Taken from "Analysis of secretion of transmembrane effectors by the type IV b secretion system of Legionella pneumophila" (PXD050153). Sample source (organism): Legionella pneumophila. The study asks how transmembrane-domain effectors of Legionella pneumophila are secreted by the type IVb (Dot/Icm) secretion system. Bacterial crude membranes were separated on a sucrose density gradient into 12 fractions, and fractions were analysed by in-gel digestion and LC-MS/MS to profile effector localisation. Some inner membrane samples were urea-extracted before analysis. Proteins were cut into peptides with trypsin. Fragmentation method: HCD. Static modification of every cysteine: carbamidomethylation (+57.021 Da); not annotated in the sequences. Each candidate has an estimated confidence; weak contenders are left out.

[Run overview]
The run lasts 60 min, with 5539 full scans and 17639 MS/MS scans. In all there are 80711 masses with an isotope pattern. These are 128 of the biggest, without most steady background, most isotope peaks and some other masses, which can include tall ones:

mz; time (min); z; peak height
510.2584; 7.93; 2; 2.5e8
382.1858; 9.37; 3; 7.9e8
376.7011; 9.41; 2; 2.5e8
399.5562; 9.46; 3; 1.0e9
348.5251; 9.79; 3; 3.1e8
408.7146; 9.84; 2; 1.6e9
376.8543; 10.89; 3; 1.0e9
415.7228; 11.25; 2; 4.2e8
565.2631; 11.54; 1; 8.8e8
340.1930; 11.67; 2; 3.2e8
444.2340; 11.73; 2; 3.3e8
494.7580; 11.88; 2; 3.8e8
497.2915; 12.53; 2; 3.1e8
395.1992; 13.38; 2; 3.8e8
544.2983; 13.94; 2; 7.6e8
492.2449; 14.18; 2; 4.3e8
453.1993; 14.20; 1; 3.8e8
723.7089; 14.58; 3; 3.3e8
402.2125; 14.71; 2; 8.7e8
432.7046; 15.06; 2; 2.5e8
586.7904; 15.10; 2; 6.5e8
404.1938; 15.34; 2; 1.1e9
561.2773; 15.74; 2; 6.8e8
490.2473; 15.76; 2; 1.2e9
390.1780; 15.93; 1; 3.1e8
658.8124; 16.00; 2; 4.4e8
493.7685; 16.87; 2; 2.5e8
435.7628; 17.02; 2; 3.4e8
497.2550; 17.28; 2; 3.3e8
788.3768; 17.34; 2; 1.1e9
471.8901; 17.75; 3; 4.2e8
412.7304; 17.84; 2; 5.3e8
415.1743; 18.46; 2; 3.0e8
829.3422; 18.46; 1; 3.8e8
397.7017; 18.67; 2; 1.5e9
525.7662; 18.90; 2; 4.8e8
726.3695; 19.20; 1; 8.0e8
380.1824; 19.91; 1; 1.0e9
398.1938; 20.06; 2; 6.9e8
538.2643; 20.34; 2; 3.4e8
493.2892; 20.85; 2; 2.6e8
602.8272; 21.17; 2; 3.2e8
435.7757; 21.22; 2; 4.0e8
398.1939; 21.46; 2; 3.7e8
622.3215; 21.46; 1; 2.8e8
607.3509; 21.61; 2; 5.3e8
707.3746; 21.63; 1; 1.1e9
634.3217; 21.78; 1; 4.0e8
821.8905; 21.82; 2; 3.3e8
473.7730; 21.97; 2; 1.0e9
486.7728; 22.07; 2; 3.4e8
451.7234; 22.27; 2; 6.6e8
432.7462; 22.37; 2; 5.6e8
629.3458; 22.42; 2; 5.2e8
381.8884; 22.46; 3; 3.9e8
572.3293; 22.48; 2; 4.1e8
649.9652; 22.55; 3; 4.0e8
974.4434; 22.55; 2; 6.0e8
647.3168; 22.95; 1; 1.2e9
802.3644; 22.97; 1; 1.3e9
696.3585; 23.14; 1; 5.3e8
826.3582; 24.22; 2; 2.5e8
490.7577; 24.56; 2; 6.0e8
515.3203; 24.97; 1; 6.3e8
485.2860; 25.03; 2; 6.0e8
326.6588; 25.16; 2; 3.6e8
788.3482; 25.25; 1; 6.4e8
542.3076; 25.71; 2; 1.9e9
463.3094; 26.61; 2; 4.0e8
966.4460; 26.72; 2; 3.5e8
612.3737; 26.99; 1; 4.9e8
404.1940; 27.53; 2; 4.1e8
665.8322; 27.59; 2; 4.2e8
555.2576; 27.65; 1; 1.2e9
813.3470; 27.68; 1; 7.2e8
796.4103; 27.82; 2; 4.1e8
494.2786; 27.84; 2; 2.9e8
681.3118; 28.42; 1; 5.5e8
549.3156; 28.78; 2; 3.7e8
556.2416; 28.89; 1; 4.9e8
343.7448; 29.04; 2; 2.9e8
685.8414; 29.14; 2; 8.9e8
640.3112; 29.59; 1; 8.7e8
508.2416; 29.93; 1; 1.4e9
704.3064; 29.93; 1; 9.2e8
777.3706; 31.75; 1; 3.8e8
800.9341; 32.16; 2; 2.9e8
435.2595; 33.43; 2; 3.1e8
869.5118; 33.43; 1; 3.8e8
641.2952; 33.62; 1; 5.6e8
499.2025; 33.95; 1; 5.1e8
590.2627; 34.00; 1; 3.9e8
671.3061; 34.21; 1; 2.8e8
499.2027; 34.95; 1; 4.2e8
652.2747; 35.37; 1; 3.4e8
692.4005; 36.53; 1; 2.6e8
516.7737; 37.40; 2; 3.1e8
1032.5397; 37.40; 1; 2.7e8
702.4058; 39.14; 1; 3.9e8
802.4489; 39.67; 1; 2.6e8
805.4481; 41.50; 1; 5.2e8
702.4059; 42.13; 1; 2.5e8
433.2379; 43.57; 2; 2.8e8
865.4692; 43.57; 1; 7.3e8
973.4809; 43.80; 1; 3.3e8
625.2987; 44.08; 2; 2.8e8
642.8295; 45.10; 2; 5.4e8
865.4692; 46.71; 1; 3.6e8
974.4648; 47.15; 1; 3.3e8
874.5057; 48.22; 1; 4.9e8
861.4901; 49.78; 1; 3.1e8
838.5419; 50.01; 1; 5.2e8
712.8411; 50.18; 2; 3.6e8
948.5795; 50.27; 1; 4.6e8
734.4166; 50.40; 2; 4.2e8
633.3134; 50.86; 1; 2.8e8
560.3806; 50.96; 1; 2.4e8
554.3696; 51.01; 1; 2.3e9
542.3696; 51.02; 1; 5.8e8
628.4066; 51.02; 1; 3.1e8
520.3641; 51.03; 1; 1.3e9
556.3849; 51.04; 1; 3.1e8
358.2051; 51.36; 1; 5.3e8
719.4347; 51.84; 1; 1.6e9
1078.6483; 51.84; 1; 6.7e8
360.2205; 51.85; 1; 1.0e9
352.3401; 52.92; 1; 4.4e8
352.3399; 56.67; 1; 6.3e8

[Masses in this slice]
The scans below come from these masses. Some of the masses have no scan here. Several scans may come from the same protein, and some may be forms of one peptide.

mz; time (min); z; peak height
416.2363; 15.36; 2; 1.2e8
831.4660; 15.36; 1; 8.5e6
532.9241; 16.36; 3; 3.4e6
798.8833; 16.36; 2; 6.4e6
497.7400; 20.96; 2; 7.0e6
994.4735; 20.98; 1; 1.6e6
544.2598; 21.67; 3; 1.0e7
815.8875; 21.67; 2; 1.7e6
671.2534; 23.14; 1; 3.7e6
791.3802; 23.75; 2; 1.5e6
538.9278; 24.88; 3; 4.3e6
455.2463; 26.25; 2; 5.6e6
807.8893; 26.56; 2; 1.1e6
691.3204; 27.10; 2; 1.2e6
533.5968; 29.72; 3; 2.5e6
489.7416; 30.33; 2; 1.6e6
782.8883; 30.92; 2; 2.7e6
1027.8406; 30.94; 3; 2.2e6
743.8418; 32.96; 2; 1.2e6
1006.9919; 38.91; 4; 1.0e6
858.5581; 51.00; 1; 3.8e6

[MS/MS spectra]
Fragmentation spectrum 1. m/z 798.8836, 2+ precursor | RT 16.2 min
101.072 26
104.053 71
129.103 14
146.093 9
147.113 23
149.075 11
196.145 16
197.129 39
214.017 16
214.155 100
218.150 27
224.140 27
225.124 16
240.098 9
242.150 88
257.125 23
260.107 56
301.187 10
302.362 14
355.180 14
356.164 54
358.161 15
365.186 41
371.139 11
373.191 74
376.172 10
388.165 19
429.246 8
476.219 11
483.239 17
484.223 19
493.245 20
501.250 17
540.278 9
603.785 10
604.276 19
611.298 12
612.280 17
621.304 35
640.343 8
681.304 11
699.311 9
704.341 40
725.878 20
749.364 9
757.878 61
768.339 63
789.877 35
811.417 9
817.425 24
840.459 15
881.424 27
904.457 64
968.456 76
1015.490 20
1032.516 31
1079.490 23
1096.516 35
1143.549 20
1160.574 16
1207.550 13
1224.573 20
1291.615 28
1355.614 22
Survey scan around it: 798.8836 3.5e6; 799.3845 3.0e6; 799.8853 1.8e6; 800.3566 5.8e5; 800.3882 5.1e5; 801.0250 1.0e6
Fragment assignments:
a1+: 101.072
M immonium: 104.053
y1-H2O+: 129.103
y1+: 147.113
a2+: 214.155
y2+: 218.150
b2-H2O+: 224.140
b2-NH3+: 225.124
b2+: 242.150
int(QQ): 257.125
int(MQ): 260.107
y3-CH4SO+: 301.187
b3-H2O+: 355.180
b3-NH3+: 356.164
y3+: 365.186
b3+: 373.191
int(MQQ): 388.165
y4-CH4SO+: 429.246
y4-NH3+: 476.219
b4-H2O+: 483.239
b4-NH3+: 484.223
y4+: 493.245
b4+: 501.250
y10-H2O++: 603.785
y5-NH3+: 604.276
b5-H2O+: 611.298
b5-NH3+: 612.280
y5+: 621.304
b6-NH3+: 699.311
y6-CH4SO+: 704.341
y6+: 768.339
precursor-H2O++: 789.877
b7-H2O+: 811.417
y7-CH4SO+: 817.425
y7+: 881.424
y8-CH4SO+: 904.457
y8+: 968.456
y9-CH4SO+: 1032.516
y9-NH3+: 1079.490
y9+: 1096.516
y10-CH4SO+: 1160.574
y10-NH3+: 1207.550
y10+: 1224.573
y11-CH4SO+: 1291.615
y11+: 1355.614
Peptide candidates: {"QLMQQSIM[Oxidation]QQM[Oxidation]AK": "99%"}

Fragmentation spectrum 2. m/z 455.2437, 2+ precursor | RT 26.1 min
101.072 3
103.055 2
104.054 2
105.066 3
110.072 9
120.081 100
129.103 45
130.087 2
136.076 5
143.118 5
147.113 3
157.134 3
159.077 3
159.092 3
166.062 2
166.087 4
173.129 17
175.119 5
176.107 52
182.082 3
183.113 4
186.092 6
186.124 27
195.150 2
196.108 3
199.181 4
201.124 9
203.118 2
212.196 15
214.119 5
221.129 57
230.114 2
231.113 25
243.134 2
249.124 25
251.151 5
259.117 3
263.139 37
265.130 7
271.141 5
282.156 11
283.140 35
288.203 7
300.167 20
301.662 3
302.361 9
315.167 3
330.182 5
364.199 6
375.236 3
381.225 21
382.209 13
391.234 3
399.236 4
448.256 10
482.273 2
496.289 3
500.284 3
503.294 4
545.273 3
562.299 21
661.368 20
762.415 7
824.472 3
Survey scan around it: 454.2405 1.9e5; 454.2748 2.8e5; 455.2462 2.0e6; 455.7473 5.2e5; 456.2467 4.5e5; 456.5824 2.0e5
Fragment assignments:
F immonium: 120.081
y1+: 166.087
int(TV-CO): 173.129
int(TV-H2O): 183.113
int(GK): 186.124
int(TV): 201.124
int(VN): 214.119
a2+: 221.129
b2-H2O+: 231.113
b2+: 249.124
y2+: 263.139
int(VNG): 271.141
int(NGK): 300.167
int(TVN): 315.167
b3-H2O+: 330.182
y3+: 391.234
int(VNGK): 399.236
y4+: 448.256
y5-NH3+: 545.273
y5+: 562.299
y6+: 661.368
y7+: 762.415
Peptide candidates: {"FTVNGKPF": "90%"}

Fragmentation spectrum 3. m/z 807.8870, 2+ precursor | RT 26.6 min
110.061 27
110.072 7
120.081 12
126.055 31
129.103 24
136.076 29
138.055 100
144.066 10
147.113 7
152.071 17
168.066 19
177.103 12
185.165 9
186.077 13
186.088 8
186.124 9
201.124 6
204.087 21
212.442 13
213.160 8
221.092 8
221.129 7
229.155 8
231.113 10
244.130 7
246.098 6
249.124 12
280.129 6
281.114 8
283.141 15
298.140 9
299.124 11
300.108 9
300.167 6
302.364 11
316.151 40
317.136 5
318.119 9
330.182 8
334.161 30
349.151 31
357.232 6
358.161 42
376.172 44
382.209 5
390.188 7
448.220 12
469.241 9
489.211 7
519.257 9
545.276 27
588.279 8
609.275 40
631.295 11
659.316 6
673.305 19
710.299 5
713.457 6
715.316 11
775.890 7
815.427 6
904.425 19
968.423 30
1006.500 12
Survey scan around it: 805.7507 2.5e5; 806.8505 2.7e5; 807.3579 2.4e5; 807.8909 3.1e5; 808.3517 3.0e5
Fragment assignments:
F immonium: 120.081
y1-H2O+: 129.103
y1+: 147.113
a2+: 221.129
b2-H2O+: 231.113
b2+: 249.124
b3-H2O+: 330.182
y4-CH4SO+: 448.220
b5+: 519.257
y5-CH4SO+: 545.276
y5+: 609.275
precursor-CH4SO++: 775.890
y8-CH4SO+: 904.425
y8+: 968.423
b9+: 1006.500
Peptide candidates: {"FTVNGKPFDPSMM[Oxidation]K": "45%", "FTVNGKPFDPSM[Oxidation]MK": "40%"}

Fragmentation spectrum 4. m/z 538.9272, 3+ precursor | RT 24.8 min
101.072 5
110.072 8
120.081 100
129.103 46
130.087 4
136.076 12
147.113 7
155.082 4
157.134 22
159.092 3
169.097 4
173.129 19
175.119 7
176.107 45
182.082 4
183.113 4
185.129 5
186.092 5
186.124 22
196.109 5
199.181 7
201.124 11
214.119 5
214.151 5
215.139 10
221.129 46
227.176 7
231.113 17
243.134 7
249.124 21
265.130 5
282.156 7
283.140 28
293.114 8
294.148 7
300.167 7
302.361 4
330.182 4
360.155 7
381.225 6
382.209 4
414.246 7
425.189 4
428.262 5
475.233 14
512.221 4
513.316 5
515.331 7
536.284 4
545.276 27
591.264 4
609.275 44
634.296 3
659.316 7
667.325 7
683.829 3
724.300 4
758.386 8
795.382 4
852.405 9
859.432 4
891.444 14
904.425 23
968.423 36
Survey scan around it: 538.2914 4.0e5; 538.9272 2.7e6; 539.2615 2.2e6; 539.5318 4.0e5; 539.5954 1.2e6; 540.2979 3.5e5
Fragment assignments:
F immonium: 120.081
y1-H2O+: 129.103
y1-NH3+: 130.087
y1+: 147.113
a2+: 221.129
b2-H2O+: 231.113
b2+: 249.124
y2+: 294.148
int(NGK): 300.167
b3-H2O+: 330.182
int(PFD): 360.155
y3+: 425.189
y4+: 512.221
y5-CH4SO+: 545.276
y5-H2O+: 591.264
y5+: 609.275
y11++: 634.296
y12++: 683.829
y6+: 724.300
y8-CH4SO+: 904.425
y8+: 968.423
Peptide candidates: {"FTVNGKPFDPSMM[Oxidation]K": "95%"}

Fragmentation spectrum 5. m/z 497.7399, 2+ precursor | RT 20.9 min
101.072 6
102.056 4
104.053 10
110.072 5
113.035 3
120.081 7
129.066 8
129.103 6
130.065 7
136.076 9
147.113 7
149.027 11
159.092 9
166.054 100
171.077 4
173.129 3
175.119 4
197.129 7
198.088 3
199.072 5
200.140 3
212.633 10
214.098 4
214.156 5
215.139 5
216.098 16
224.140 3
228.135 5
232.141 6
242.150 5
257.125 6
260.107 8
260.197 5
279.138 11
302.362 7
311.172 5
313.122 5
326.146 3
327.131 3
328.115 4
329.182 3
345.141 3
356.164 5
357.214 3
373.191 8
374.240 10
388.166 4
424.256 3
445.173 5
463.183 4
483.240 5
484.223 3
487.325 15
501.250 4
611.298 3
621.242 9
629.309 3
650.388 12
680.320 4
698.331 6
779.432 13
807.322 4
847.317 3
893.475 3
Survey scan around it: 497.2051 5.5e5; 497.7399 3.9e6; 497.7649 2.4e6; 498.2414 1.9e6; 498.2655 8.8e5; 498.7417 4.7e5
Relative to scan 1, the neutral mass is about 602.29 Da lighter. Recurring here: scan 1's b2+, b3+ and b4+. Moved by the same mass: scan 1's y6+ to 166.054 (y1+ here), y7+ to 279.138 (y2+ here).
Fragment assignments:
a1+: 101.072
y1-CH4SO+: 102.056
M immonium: 104.053
y1+: 166.054
a2+: 214.156
y2-CH4SO+: 215.139
b2-H2O+: 224.140
b2+: 242.150
y2+: 279.138
int(QSI-H2O): 311.172
int(QSI): 329.182
b3-NH3+: 356.164
b3+: 373.191
int(MQQ): 388.166
b4-H2O+: 483.240
b4-NH3+: 484.223
b4+: 501.250
b5-H2O+: 611.298
b5+: 629.309
b6-H2O+: 698.331
Peptide candidates: {"QLMQQSIM[Oxidation]": "99%"}

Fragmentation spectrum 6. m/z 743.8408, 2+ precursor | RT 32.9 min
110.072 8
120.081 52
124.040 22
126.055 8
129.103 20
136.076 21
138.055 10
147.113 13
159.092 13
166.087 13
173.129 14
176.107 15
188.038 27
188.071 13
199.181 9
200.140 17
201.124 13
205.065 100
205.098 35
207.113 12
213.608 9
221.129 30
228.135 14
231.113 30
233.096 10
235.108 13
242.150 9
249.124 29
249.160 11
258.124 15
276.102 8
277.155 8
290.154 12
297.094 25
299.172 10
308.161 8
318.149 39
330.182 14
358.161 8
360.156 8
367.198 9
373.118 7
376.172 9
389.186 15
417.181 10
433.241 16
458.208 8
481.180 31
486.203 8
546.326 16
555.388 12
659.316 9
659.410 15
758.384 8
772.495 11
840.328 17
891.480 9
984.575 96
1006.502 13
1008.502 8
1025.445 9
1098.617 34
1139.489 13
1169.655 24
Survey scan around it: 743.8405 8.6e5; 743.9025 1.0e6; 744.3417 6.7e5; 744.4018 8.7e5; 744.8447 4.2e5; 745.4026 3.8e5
Relative to scan 4, the neutral mass is about 128.09 Da lighter. The peaks in common include that scan's b2+. Moved by the same mass: scan 4's y3+ to 297.094 (y2+ here), y5+ to 481.180 (y4+ here), y8+ to 840.328 (y7+ here).
Fragment assignments:
F immonium: 120.081
a2+: 221.129
b2-H2O+: 231.113
y2-CH4SO+: 233.096
b2+: 249.124
y2+: 297.094
b3-H2O+: 330.182
int(PFD): 360.156
y4-CH4SO+: 417.181
y4+: 481.180
y7+: 840.328
b8+: 891.480
b9+: 1006.502
y9+: 1025.445
y10+: 1139.489
Peptide candidates: {"FTVNGKPFDPSM[Oxidation]M": "75%", "FTVNGKPFDPSMM[Oxidation]": "20%"}

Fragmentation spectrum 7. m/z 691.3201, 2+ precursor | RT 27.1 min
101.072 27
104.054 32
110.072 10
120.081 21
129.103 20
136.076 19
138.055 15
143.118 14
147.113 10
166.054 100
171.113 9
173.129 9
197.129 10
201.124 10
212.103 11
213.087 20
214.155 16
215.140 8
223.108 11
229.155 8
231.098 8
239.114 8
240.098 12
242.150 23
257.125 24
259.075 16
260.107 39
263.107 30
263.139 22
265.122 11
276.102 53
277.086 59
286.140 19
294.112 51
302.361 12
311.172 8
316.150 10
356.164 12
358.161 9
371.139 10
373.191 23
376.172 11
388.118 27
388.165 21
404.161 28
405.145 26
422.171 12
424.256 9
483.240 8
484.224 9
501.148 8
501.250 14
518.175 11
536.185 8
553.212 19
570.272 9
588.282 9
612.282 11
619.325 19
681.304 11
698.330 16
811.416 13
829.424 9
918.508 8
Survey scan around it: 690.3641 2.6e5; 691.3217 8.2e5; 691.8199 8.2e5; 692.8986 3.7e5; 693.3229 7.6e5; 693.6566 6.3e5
Relative to scan 1, this peptide measures about 215.13 Da lighter. The peaks in common include scan 1's b2+, b3+ and b4+. Shifted by that mass: that scan's y6+ to 553.212 (y4+ here).
Fragment assignments:
a1+: 101.072
M immonium: 104.054
y1+: 166.054
int(SI-CO): 173.129
int(SI): 201.124
a2+: 214.155
b2+: 242.150
int(QQ): 257.125
int(MQ): 260.107
y2-H2O+: 276.102
y2-NH3+: 277.086
y2+: 294.112
b3-NH3+: 356.164
b3+: 373.191
int(MQQ): 388.165
y3-H2O+: 404.161
y3-NH3+: 405.145
y3+: 422.171
b4-H2O+: 483.240
b4-NH3+: 484.224
b4+: 501.250
y4-NH3+: 536.185
y4+: 553.212
b5-NH3+: 612.282
b6-H2O+: 698.330
b7-H2O+: 811.416
b7+: 829.424
Peptide candidates: {"QLMQQSIMQQM[Oxidation]": "99%"}

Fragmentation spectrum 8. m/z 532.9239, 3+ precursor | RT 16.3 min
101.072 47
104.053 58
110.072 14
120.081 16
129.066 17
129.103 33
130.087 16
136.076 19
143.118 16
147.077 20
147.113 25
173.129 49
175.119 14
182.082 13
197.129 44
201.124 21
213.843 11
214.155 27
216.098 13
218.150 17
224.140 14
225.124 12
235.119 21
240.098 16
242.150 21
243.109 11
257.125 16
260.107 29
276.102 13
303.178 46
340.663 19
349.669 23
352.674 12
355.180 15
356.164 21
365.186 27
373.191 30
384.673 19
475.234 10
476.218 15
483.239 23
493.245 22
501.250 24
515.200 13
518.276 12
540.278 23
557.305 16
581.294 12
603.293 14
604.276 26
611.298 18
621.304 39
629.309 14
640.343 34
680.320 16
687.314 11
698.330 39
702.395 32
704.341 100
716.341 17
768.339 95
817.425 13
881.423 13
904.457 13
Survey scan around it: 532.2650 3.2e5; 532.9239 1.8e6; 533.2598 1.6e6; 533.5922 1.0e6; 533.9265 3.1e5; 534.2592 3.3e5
Same neutral mass as scan 1, at another charge and at about the same time. Shared peaks include scan 1's b4+, y1+, y2+, y3+, y4+, y5+, y6+ and y7+.
Fragment assignments:
a1+: 101.072
M immonium: 104.053
y1-H2O+: 129.103
y1-NH3+: 130.087
y1+: 147.113
y2-NH3+: 201.124
a2+: 214.155
int(QS): 216.098
y2+: 218.150
b2-H2O+: 224.140
b2-NH3+: 225.124
b2+: 242.150
int(QQ): 257.125
int(MQ): 260.107
int(M[Oxidation]Q): 276.102
y6-CH4SO++: 352.674
b3-H2O+: 355.180
b3-NH3+: 356.164
y3+: 365.186
b3+: 373.191
y6++: 384.673
y4-H2O+: 475.234
y4-NH3+: 476.218
b4-H2O+: 483.239
y4+: 493.245
b4+: 501.250
y5-CH4SO+: 557.305
y5-NH3+: 604.276
b5-H2O+: 611.298
y5+: 621.304
b5+: 629.309
b6-H2O+: 698.330
y6-CH4SO+: 704.341
b6+: 716.341
y6+: 768.339
y7-CH4SO+: 817.425
y7+: 881.423
y8-CH4SO+: 904.457
Peptide candidates: {"QLMQQSIM[Oxidation]QQM[Oxidation]AK": "99%"}

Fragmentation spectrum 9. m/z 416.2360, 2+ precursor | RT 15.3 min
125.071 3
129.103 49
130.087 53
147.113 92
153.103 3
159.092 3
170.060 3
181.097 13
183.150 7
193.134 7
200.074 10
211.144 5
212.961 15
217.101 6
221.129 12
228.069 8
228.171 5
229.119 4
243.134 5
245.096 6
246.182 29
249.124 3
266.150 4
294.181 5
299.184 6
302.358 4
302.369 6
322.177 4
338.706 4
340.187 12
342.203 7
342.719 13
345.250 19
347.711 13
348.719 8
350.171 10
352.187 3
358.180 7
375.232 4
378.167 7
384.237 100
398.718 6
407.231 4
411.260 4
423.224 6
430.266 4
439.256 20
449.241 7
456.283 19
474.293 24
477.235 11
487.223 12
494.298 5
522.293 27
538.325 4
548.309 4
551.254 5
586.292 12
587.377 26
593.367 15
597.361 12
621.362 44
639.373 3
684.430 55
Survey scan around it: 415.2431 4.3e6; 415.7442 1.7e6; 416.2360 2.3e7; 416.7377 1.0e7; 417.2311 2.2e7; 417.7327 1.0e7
Fragment assignments:
y1-H2O+: 129.103
y1-NH3+: 130.087
y1+: 147.113
b2-CH4SO+: 181.097
int(PI-CO): 183.150
int(PI): 211.144
a2+: 217.101
y2-H2O+: 228.171
int(EV): 229.119
int(IE): 243.134
b2+: 245.096
y2+: 246.182
b3-CH4SO+: 294.181
int(PIE-H2O): 322.177
int(PIE): 340.187
int(IEV): 342.203
y6++: 342.719
y3+: 345.250
b3+: 358.180
precursor-CH4SO++: 384.237
precursor-H2O++: 407.231
b4-CH4SO+: 423.224
int(PIEV): 439.256
y4-H2O+: 456.283
y4+: 474.293
b4+: 487.223
b5-CH4SO+: 522.293
int(PIEVV): 538.325
b5+: 586.292
y5+: 587.377
b6-CH4SO+: 621.362
y6+: 684.430
Peptide candidates: {"M[Oxidation]PIEVVK": "99%"}

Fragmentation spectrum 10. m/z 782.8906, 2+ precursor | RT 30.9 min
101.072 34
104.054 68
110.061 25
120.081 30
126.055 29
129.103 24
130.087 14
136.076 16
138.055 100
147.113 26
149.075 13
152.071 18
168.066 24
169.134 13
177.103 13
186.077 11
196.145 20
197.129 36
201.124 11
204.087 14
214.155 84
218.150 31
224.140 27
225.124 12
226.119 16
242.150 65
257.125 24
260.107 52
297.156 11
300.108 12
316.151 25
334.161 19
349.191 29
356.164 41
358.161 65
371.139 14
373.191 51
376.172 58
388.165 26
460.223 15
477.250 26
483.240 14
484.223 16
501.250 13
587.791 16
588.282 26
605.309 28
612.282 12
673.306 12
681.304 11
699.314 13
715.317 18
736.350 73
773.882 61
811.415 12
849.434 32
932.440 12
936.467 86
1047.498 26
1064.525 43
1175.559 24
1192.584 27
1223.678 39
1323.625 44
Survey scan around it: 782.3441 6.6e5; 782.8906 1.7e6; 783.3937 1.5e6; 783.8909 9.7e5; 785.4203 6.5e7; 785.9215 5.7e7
Relative to scan 8, the neutral mass is about 31.98 Da lighter. Shared peaks include scan 8's b2+, b3+, b4+, y1+ and y2+. Moved by the same mass: that scan's y6+ to 736.350, y7+ to 849.434.
Fragment assignments:
a1+: 101.072
M immonium: 104.054
y1-H2O+: 129.103
y1-NH3+: 130.087
y1+: 147.113
y2-NH3+: 201.124
a2+: 214.155
y2+: 218.150
b2-H2O+: 224.140
b2-NH3+: 225.124
b2+: 242.150
int(QQ): 257.125
int(MQ): 260.107
y3+: 349.191
b3-NH3+: 356.164
b3+: 373.191
int(MQQ): 388.165
y4-NH3+: 460.223
y4+: 477.250
b4-H2O+: 483.240
b4-NH3+: 484.223
b4+: 501.250
y10-H2O++: 587.791
y5-NH3+: 588.282
y5+: 605.309
b5-NH3+: 612.282
b6-NH3+: 699.314
y6+: 736.350
precursor-H2O++: 773.882
b7-H2O+: 811.415
y7+: 849.434
y8+: 936.467
y9-NH3+: 1047.498
y9+: 1064.525
y10-NH3+: 1175.559
y10+: 1192.584
y11+: 1323.625
Peptide candidates: {"QLMQQSIMQQMAK": "99%"}

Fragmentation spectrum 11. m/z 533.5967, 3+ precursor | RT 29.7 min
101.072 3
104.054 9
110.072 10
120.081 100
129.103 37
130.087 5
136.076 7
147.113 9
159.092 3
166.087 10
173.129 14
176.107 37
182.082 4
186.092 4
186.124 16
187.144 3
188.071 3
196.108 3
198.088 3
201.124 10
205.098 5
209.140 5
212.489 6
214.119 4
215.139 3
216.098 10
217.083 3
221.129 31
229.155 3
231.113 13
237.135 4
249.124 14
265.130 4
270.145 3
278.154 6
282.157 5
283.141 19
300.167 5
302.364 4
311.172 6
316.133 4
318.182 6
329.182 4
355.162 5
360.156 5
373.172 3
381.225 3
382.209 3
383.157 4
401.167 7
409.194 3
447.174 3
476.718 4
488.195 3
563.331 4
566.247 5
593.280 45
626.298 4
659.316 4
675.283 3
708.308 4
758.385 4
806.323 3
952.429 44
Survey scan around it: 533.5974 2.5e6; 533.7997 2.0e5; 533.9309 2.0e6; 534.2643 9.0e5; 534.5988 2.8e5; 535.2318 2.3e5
Relative to scan 4, the neutral mass is about 15.99 Da lighter. Shared peaks include scan 4's b2+ and y1+. Moved by the same mass: that scan's y2+ to 278.154, y3+ to 409.194, y5+ to 593.280, y6+ to 708.308, y8+ to 952.429.
Fragment assignments:
M immonium: 104.054
F immonium: 120.081
y1-H2O+: 129.103
y1-NH3+: 130.087
y1+: 147.113
int(TV-CO): 173.129
int(GK): 186.124
int(TV): 201.124
int(VN): 214.119
a2+: 221.129
b2-H2O+: 231.113
b2+: 249.124
y2+: 278.154
int(NGK): 300.167
int(PSM): 316.133
int(PFD): 360.156
y3+: 409.194
int(PSMM): 447.174
y8++: 476.718
y5+: 593.280
y11++: 626.298
int(PFDPSM): 675.283
y6+: 708.308
y8+: 952.429
Peptide candidates: {"FTVNGKPFDPSMMK": "99%"}

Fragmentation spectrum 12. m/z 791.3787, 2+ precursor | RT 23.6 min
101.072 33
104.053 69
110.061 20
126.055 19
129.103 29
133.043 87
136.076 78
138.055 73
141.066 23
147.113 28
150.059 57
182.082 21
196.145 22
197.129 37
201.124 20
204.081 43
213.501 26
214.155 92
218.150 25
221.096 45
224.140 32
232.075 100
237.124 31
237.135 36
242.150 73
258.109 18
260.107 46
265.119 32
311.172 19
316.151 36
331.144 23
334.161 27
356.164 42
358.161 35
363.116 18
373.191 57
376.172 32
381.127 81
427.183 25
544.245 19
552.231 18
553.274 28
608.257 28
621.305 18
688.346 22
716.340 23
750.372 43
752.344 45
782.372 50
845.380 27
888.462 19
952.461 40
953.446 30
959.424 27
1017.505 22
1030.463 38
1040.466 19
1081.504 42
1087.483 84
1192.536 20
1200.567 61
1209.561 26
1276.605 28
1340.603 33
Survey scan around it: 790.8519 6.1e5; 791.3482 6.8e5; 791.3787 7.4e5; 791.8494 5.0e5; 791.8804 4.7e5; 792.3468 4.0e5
Relative to scan 8, the neutral mass is about 15.01 Da lighter. Shared peaks include scan 8's b2+, b3+, y1+, y2+ and y5+.
Fragment assignments:
a1+: 101.072
M immonium: 104.053
y1-H2O+: 129.103
y1+: 147.113
y2-NH3+: 201.124
a2+: 214.155
y2+: 218.150
b2-H2O+: 224.140
b2+: 242.150
b3-NH3+: 356.164
b3+: 373.191
y5+: 621.305
y6-CH4SO+: 688.346
y6+: 752.344
precursor-H2O++: 782.372
y8-CH4SO+: 888.462
y8+: 952.461
y9-CH4SO+: 1017.505
y9+: 1081.504
y10-NH3+: 1192.536
y10+: 1209.561
y11-CH4SO+: 1276.605
y11+: 1340.603
Peptide candidates: {"QLMQQ[Deamidated]SIMQQM[Oxidation]AK": "90%"}

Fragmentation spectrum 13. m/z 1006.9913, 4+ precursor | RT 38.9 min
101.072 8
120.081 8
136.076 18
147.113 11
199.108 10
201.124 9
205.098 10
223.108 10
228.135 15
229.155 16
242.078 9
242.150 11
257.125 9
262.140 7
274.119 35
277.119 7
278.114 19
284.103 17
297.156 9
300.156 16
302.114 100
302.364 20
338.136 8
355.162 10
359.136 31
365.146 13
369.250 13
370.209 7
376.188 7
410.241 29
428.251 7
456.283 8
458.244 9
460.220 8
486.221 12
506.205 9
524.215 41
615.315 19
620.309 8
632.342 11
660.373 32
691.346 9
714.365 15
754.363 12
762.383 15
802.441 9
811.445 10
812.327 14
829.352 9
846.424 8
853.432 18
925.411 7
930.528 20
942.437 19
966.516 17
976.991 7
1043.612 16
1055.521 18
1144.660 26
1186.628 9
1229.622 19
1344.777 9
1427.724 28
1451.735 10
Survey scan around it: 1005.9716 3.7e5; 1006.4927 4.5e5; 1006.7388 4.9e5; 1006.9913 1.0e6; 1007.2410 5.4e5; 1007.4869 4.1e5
Fragment assignments:
a1+: 101.072
y1+: 147.113
y2+: 262.140
b3-NH3+: 338.136
b3+: 355.162
int(IQQ): 370.209
y11++: 615.315
y5+: 620.309
y6+: 691.346
y13++: 714.365
y7+: 762.383
b7-NH3+: 812.327
b7+: 829.352
b8-NH3+: 925.411
b8+: 942.437
b9+: 1055.521
y11+: 1229.622
y13+: 1427.724
Peptide candidates: {"QPEM[Oxidation]QQALIQQLQNSQGQSNQAEPTPEQIAAMQVDK picked at isotope +2": "85%"}

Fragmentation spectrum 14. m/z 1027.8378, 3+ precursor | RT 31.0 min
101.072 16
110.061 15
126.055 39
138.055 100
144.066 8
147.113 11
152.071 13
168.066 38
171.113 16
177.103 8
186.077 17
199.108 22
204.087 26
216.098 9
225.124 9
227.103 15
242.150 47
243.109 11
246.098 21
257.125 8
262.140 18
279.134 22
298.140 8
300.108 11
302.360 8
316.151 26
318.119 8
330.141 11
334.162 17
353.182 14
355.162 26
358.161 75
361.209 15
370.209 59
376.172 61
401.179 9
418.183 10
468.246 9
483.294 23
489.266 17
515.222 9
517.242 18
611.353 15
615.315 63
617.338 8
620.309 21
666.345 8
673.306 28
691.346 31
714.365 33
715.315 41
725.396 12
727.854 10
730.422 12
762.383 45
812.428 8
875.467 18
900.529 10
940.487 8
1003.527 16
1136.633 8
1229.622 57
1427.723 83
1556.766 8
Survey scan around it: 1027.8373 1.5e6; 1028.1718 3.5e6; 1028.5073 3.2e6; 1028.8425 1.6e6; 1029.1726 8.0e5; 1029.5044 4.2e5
Fragment assignments:
Q immonium: 101.072
y1+: 147.113
int(PT-CO): 171.113
int(PT): 199.108
int(SQ): 216.098
b2-NH3+: 225.124
int(EP): 227.103
b2+: 242.150
int(QN): 243.109
int(QQ): 257.125
y2+: 262.140
int(AEP): 298.140
int(QNS): 330.141
b3-NH3+: 353.182
int(PEQ): 355.162
y3+: 361.209
b3+: 370.209
int(SQGQ): 401.179
int(PEQI): 468.246
b4+: 483.294
y4+: 489.266
b5+: 611.353
y11++: 615.315
y5+: 620.309
int(PTPEQI): 666.345
y6+: 691.346
y13++: 714.365
b6+: 725.396
y7+: 762.383
b7+: 812.428
y8+: 875.467
b8+: 940.487
y9+: 1003.527
y11+: 1229.622
y13+: 1427.723
y14+: 1556.766
Peptide candidates: {"IQQLQNSQGQSNQAEPTPEQIAAMQVDK": "99%"}

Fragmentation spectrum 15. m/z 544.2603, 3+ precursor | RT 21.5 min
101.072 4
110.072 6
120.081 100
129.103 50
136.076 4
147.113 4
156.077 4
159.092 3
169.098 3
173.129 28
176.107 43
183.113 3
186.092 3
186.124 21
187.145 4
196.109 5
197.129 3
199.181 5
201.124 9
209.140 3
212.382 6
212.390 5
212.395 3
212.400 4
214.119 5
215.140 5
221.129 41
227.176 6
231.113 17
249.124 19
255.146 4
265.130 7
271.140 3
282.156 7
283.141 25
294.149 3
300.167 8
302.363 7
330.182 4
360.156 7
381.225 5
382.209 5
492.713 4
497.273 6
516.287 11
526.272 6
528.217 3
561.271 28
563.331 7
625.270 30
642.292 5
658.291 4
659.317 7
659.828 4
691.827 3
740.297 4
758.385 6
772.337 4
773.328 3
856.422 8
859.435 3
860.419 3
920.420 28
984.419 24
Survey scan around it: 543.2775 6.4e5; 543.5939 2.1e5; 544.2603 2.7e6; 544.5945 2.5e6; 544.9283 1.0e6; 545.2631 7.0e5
Against scan 4, this peptide measures about 16.00 Da heavier. Recurring here: that scan's b2+, y1+ and y2+. Moved by the same mass, divided by the ion's charge: that scan's y4+ to 528.217, y5+ to 625.270, y6+ to 740.297, y8+ to 984.419, y11++ to 642.292.
Fragment assignments:
F immonium: 120.081
y1-H2O+: 129.103
y1+: 147.113
a2+: 221.129
b2-H2O+: 231.113
b2+: 249.124
int(VNG): 271.140
y2+: 294.149
int(NGK): 300.167
b3-H2O+: 330.182
int(PFD): 360.156
y8++: 492.713
y4+: 528.217
y5-CH4SO+: 561.271
y5+: 625.270
y11++: 642.292
y12-CH4SO++: 659.828
y12++: 691.827
y6+: 740.297
y8-CH4SO+: 920.420
y8+: 984.419
Peptide candidates: {"FTVNGKPFDPSM[Oxidation]M[Oxidation]K": "99%"}

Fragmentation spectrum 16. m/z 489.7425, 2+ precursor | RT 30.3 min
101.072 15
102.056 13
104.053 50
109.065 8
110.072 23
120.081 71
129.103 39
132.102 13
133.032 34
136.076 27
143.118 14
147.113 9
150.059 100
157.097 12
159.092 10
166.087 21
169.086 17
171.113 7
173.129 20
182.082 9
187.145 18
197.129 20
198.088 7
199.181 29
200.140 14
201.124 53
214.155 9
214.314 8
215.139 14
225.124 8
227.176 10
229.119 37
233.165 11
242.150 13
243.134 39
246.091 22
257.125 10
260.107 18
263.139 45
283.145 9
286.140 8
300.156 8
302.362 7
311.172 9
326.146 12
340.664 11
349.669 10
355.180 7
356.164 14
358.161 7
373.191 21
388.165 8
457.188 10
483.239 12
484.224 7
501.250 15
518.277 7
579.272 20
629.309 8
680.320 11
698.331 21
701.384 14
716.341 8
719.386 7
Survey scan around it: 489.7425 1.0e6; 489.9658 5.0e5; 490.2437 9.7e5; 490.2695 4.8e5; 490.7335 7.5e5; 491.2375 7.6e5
Against scan 5, the neutral mass is about 15.99 Da lighter. Shared peaks include that scan's b2+, b3+, b4+ and b5+. Moved by the same mass: that scan's y1+ to 150.059.
Fragment assignments:
a1+: 101.072
M immonium: 104.053
y1+: 150.059
a2+: 214.155
b2-NH3+: 225.124
b2+: 242.150
b3-H2O+: 355.180
b3-NH3+: 356.164
b3+: 373.191
int(MQQ): 388.165
b4-H2O+: 483.239
b4-NH3+: 484.224
b4+: 501.250
b5+: 629.309
b6-H2O+: 698.331
b6+: 716.341
Peptide candidates: {"QLMQQSIM": "99%"}

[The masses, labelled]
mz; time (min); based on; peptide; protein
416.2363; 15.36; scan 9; M[Oxidation]PIEVVK; DUF945 domain-containing protein (A0AAN5T1A0)
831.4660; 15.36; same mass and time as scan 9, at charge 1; M[Oxidation]PIEVVK; DUF945 domain-containing protein (A0AAN5T1A0)
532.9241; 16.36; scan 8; QLMQQSIM[Oxidation]QQM[Oxidation]AK; DUF945 domain-containing protein (A0AAN5T1A0)
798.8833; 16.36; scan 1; QLMQQSIM[Oxidation]QQM[Oxidation]AK; DUF945 domain-containing protein (A0AAN5T1A0)
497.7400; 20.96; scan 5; QLMQQSIM[Oxidation]; DUF945 domain-containing protein (A0AAN5T1A0)
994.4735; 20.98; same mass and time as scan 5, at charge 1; QLMQQSIM[Oxidation]; DUF945 domain-containing protein (A0AAN5T1A0)
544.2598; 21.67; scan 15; FTVNGKPFDPSM[Oxidation]M[Oxidation]K; DUF945 domain-containing protein (A0AAN5T1A0)
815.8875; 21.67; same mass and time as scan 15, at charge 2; FTVNGKPFDPSM[Oxidation]M[Oxidation]K; DUF945 domain-containing protein (A0AAN5T1A0)
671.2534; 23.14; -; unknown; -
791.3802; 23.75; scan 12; QLMQQ[Deamidated]SIMQQM[Oxidation]AK; DUF945 domain-containing protein (A0AAN5T1A0)
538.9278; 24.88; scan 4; FTVNGKPFDPSMM[Oxidation]K; DUF945 domain-containing protein (A0AAN5T1A0)
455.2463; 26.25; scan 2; FTVNGKPF; DUF945 domain-containing protein (A0AAN5T1A0)
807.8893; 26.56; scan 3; FTVNGKPFDPSMM[Oxidation]K (site uncertain); DUF945 domain-containing protein (A0AAN5T1A0)
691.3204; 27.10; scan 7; QLMQQSIMQQM[Oxidation]; DUF945 domain-containing protein (A0AAN5T1A0)
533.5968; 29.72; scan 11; FTVNGKPFDPSMMK; DUF945 domain-containing protein (A0AAN5T1A0)
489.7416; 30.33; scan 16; QLMQQSIM; DUF945 domain-containing protein (A0AAN5T1A0)
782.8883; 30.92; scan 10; QLMQQSIMQQMAK; DUF945 domain-containing protein (A0AAN5T1A0)
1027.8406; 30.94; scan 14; IQQLQNSQGQSNQAEPTPEQIAAMQVDK; DUF945 domain-containing protein (A0AAN5T1A0)
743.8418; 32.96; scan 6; FTVNGKPFDPSM[Oxidation]M (site uncertain); DUF945 domain-containing protein (A0AAN5T1A0)
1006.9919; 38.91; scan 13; QPEM[Oxidation]QQALIQQLQNSQGQSNQAEPTPEQIAAMQVDK picked at isotope +2; DUF945 domain-containing protein (A0AAN5T1A0)
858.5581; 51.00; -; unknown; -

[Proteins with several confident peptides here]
- Scans 1, 2, 3, 4, 5, 6, 7, 8, 9, 10, 11, 12, 13, 14, 15 and 16: 9 peptides of DUF945 domain-containing protein (JBJ86_08235, A0AAN5T1A0). These scans cover residues 395-450 and 479-492 of its 494 residues.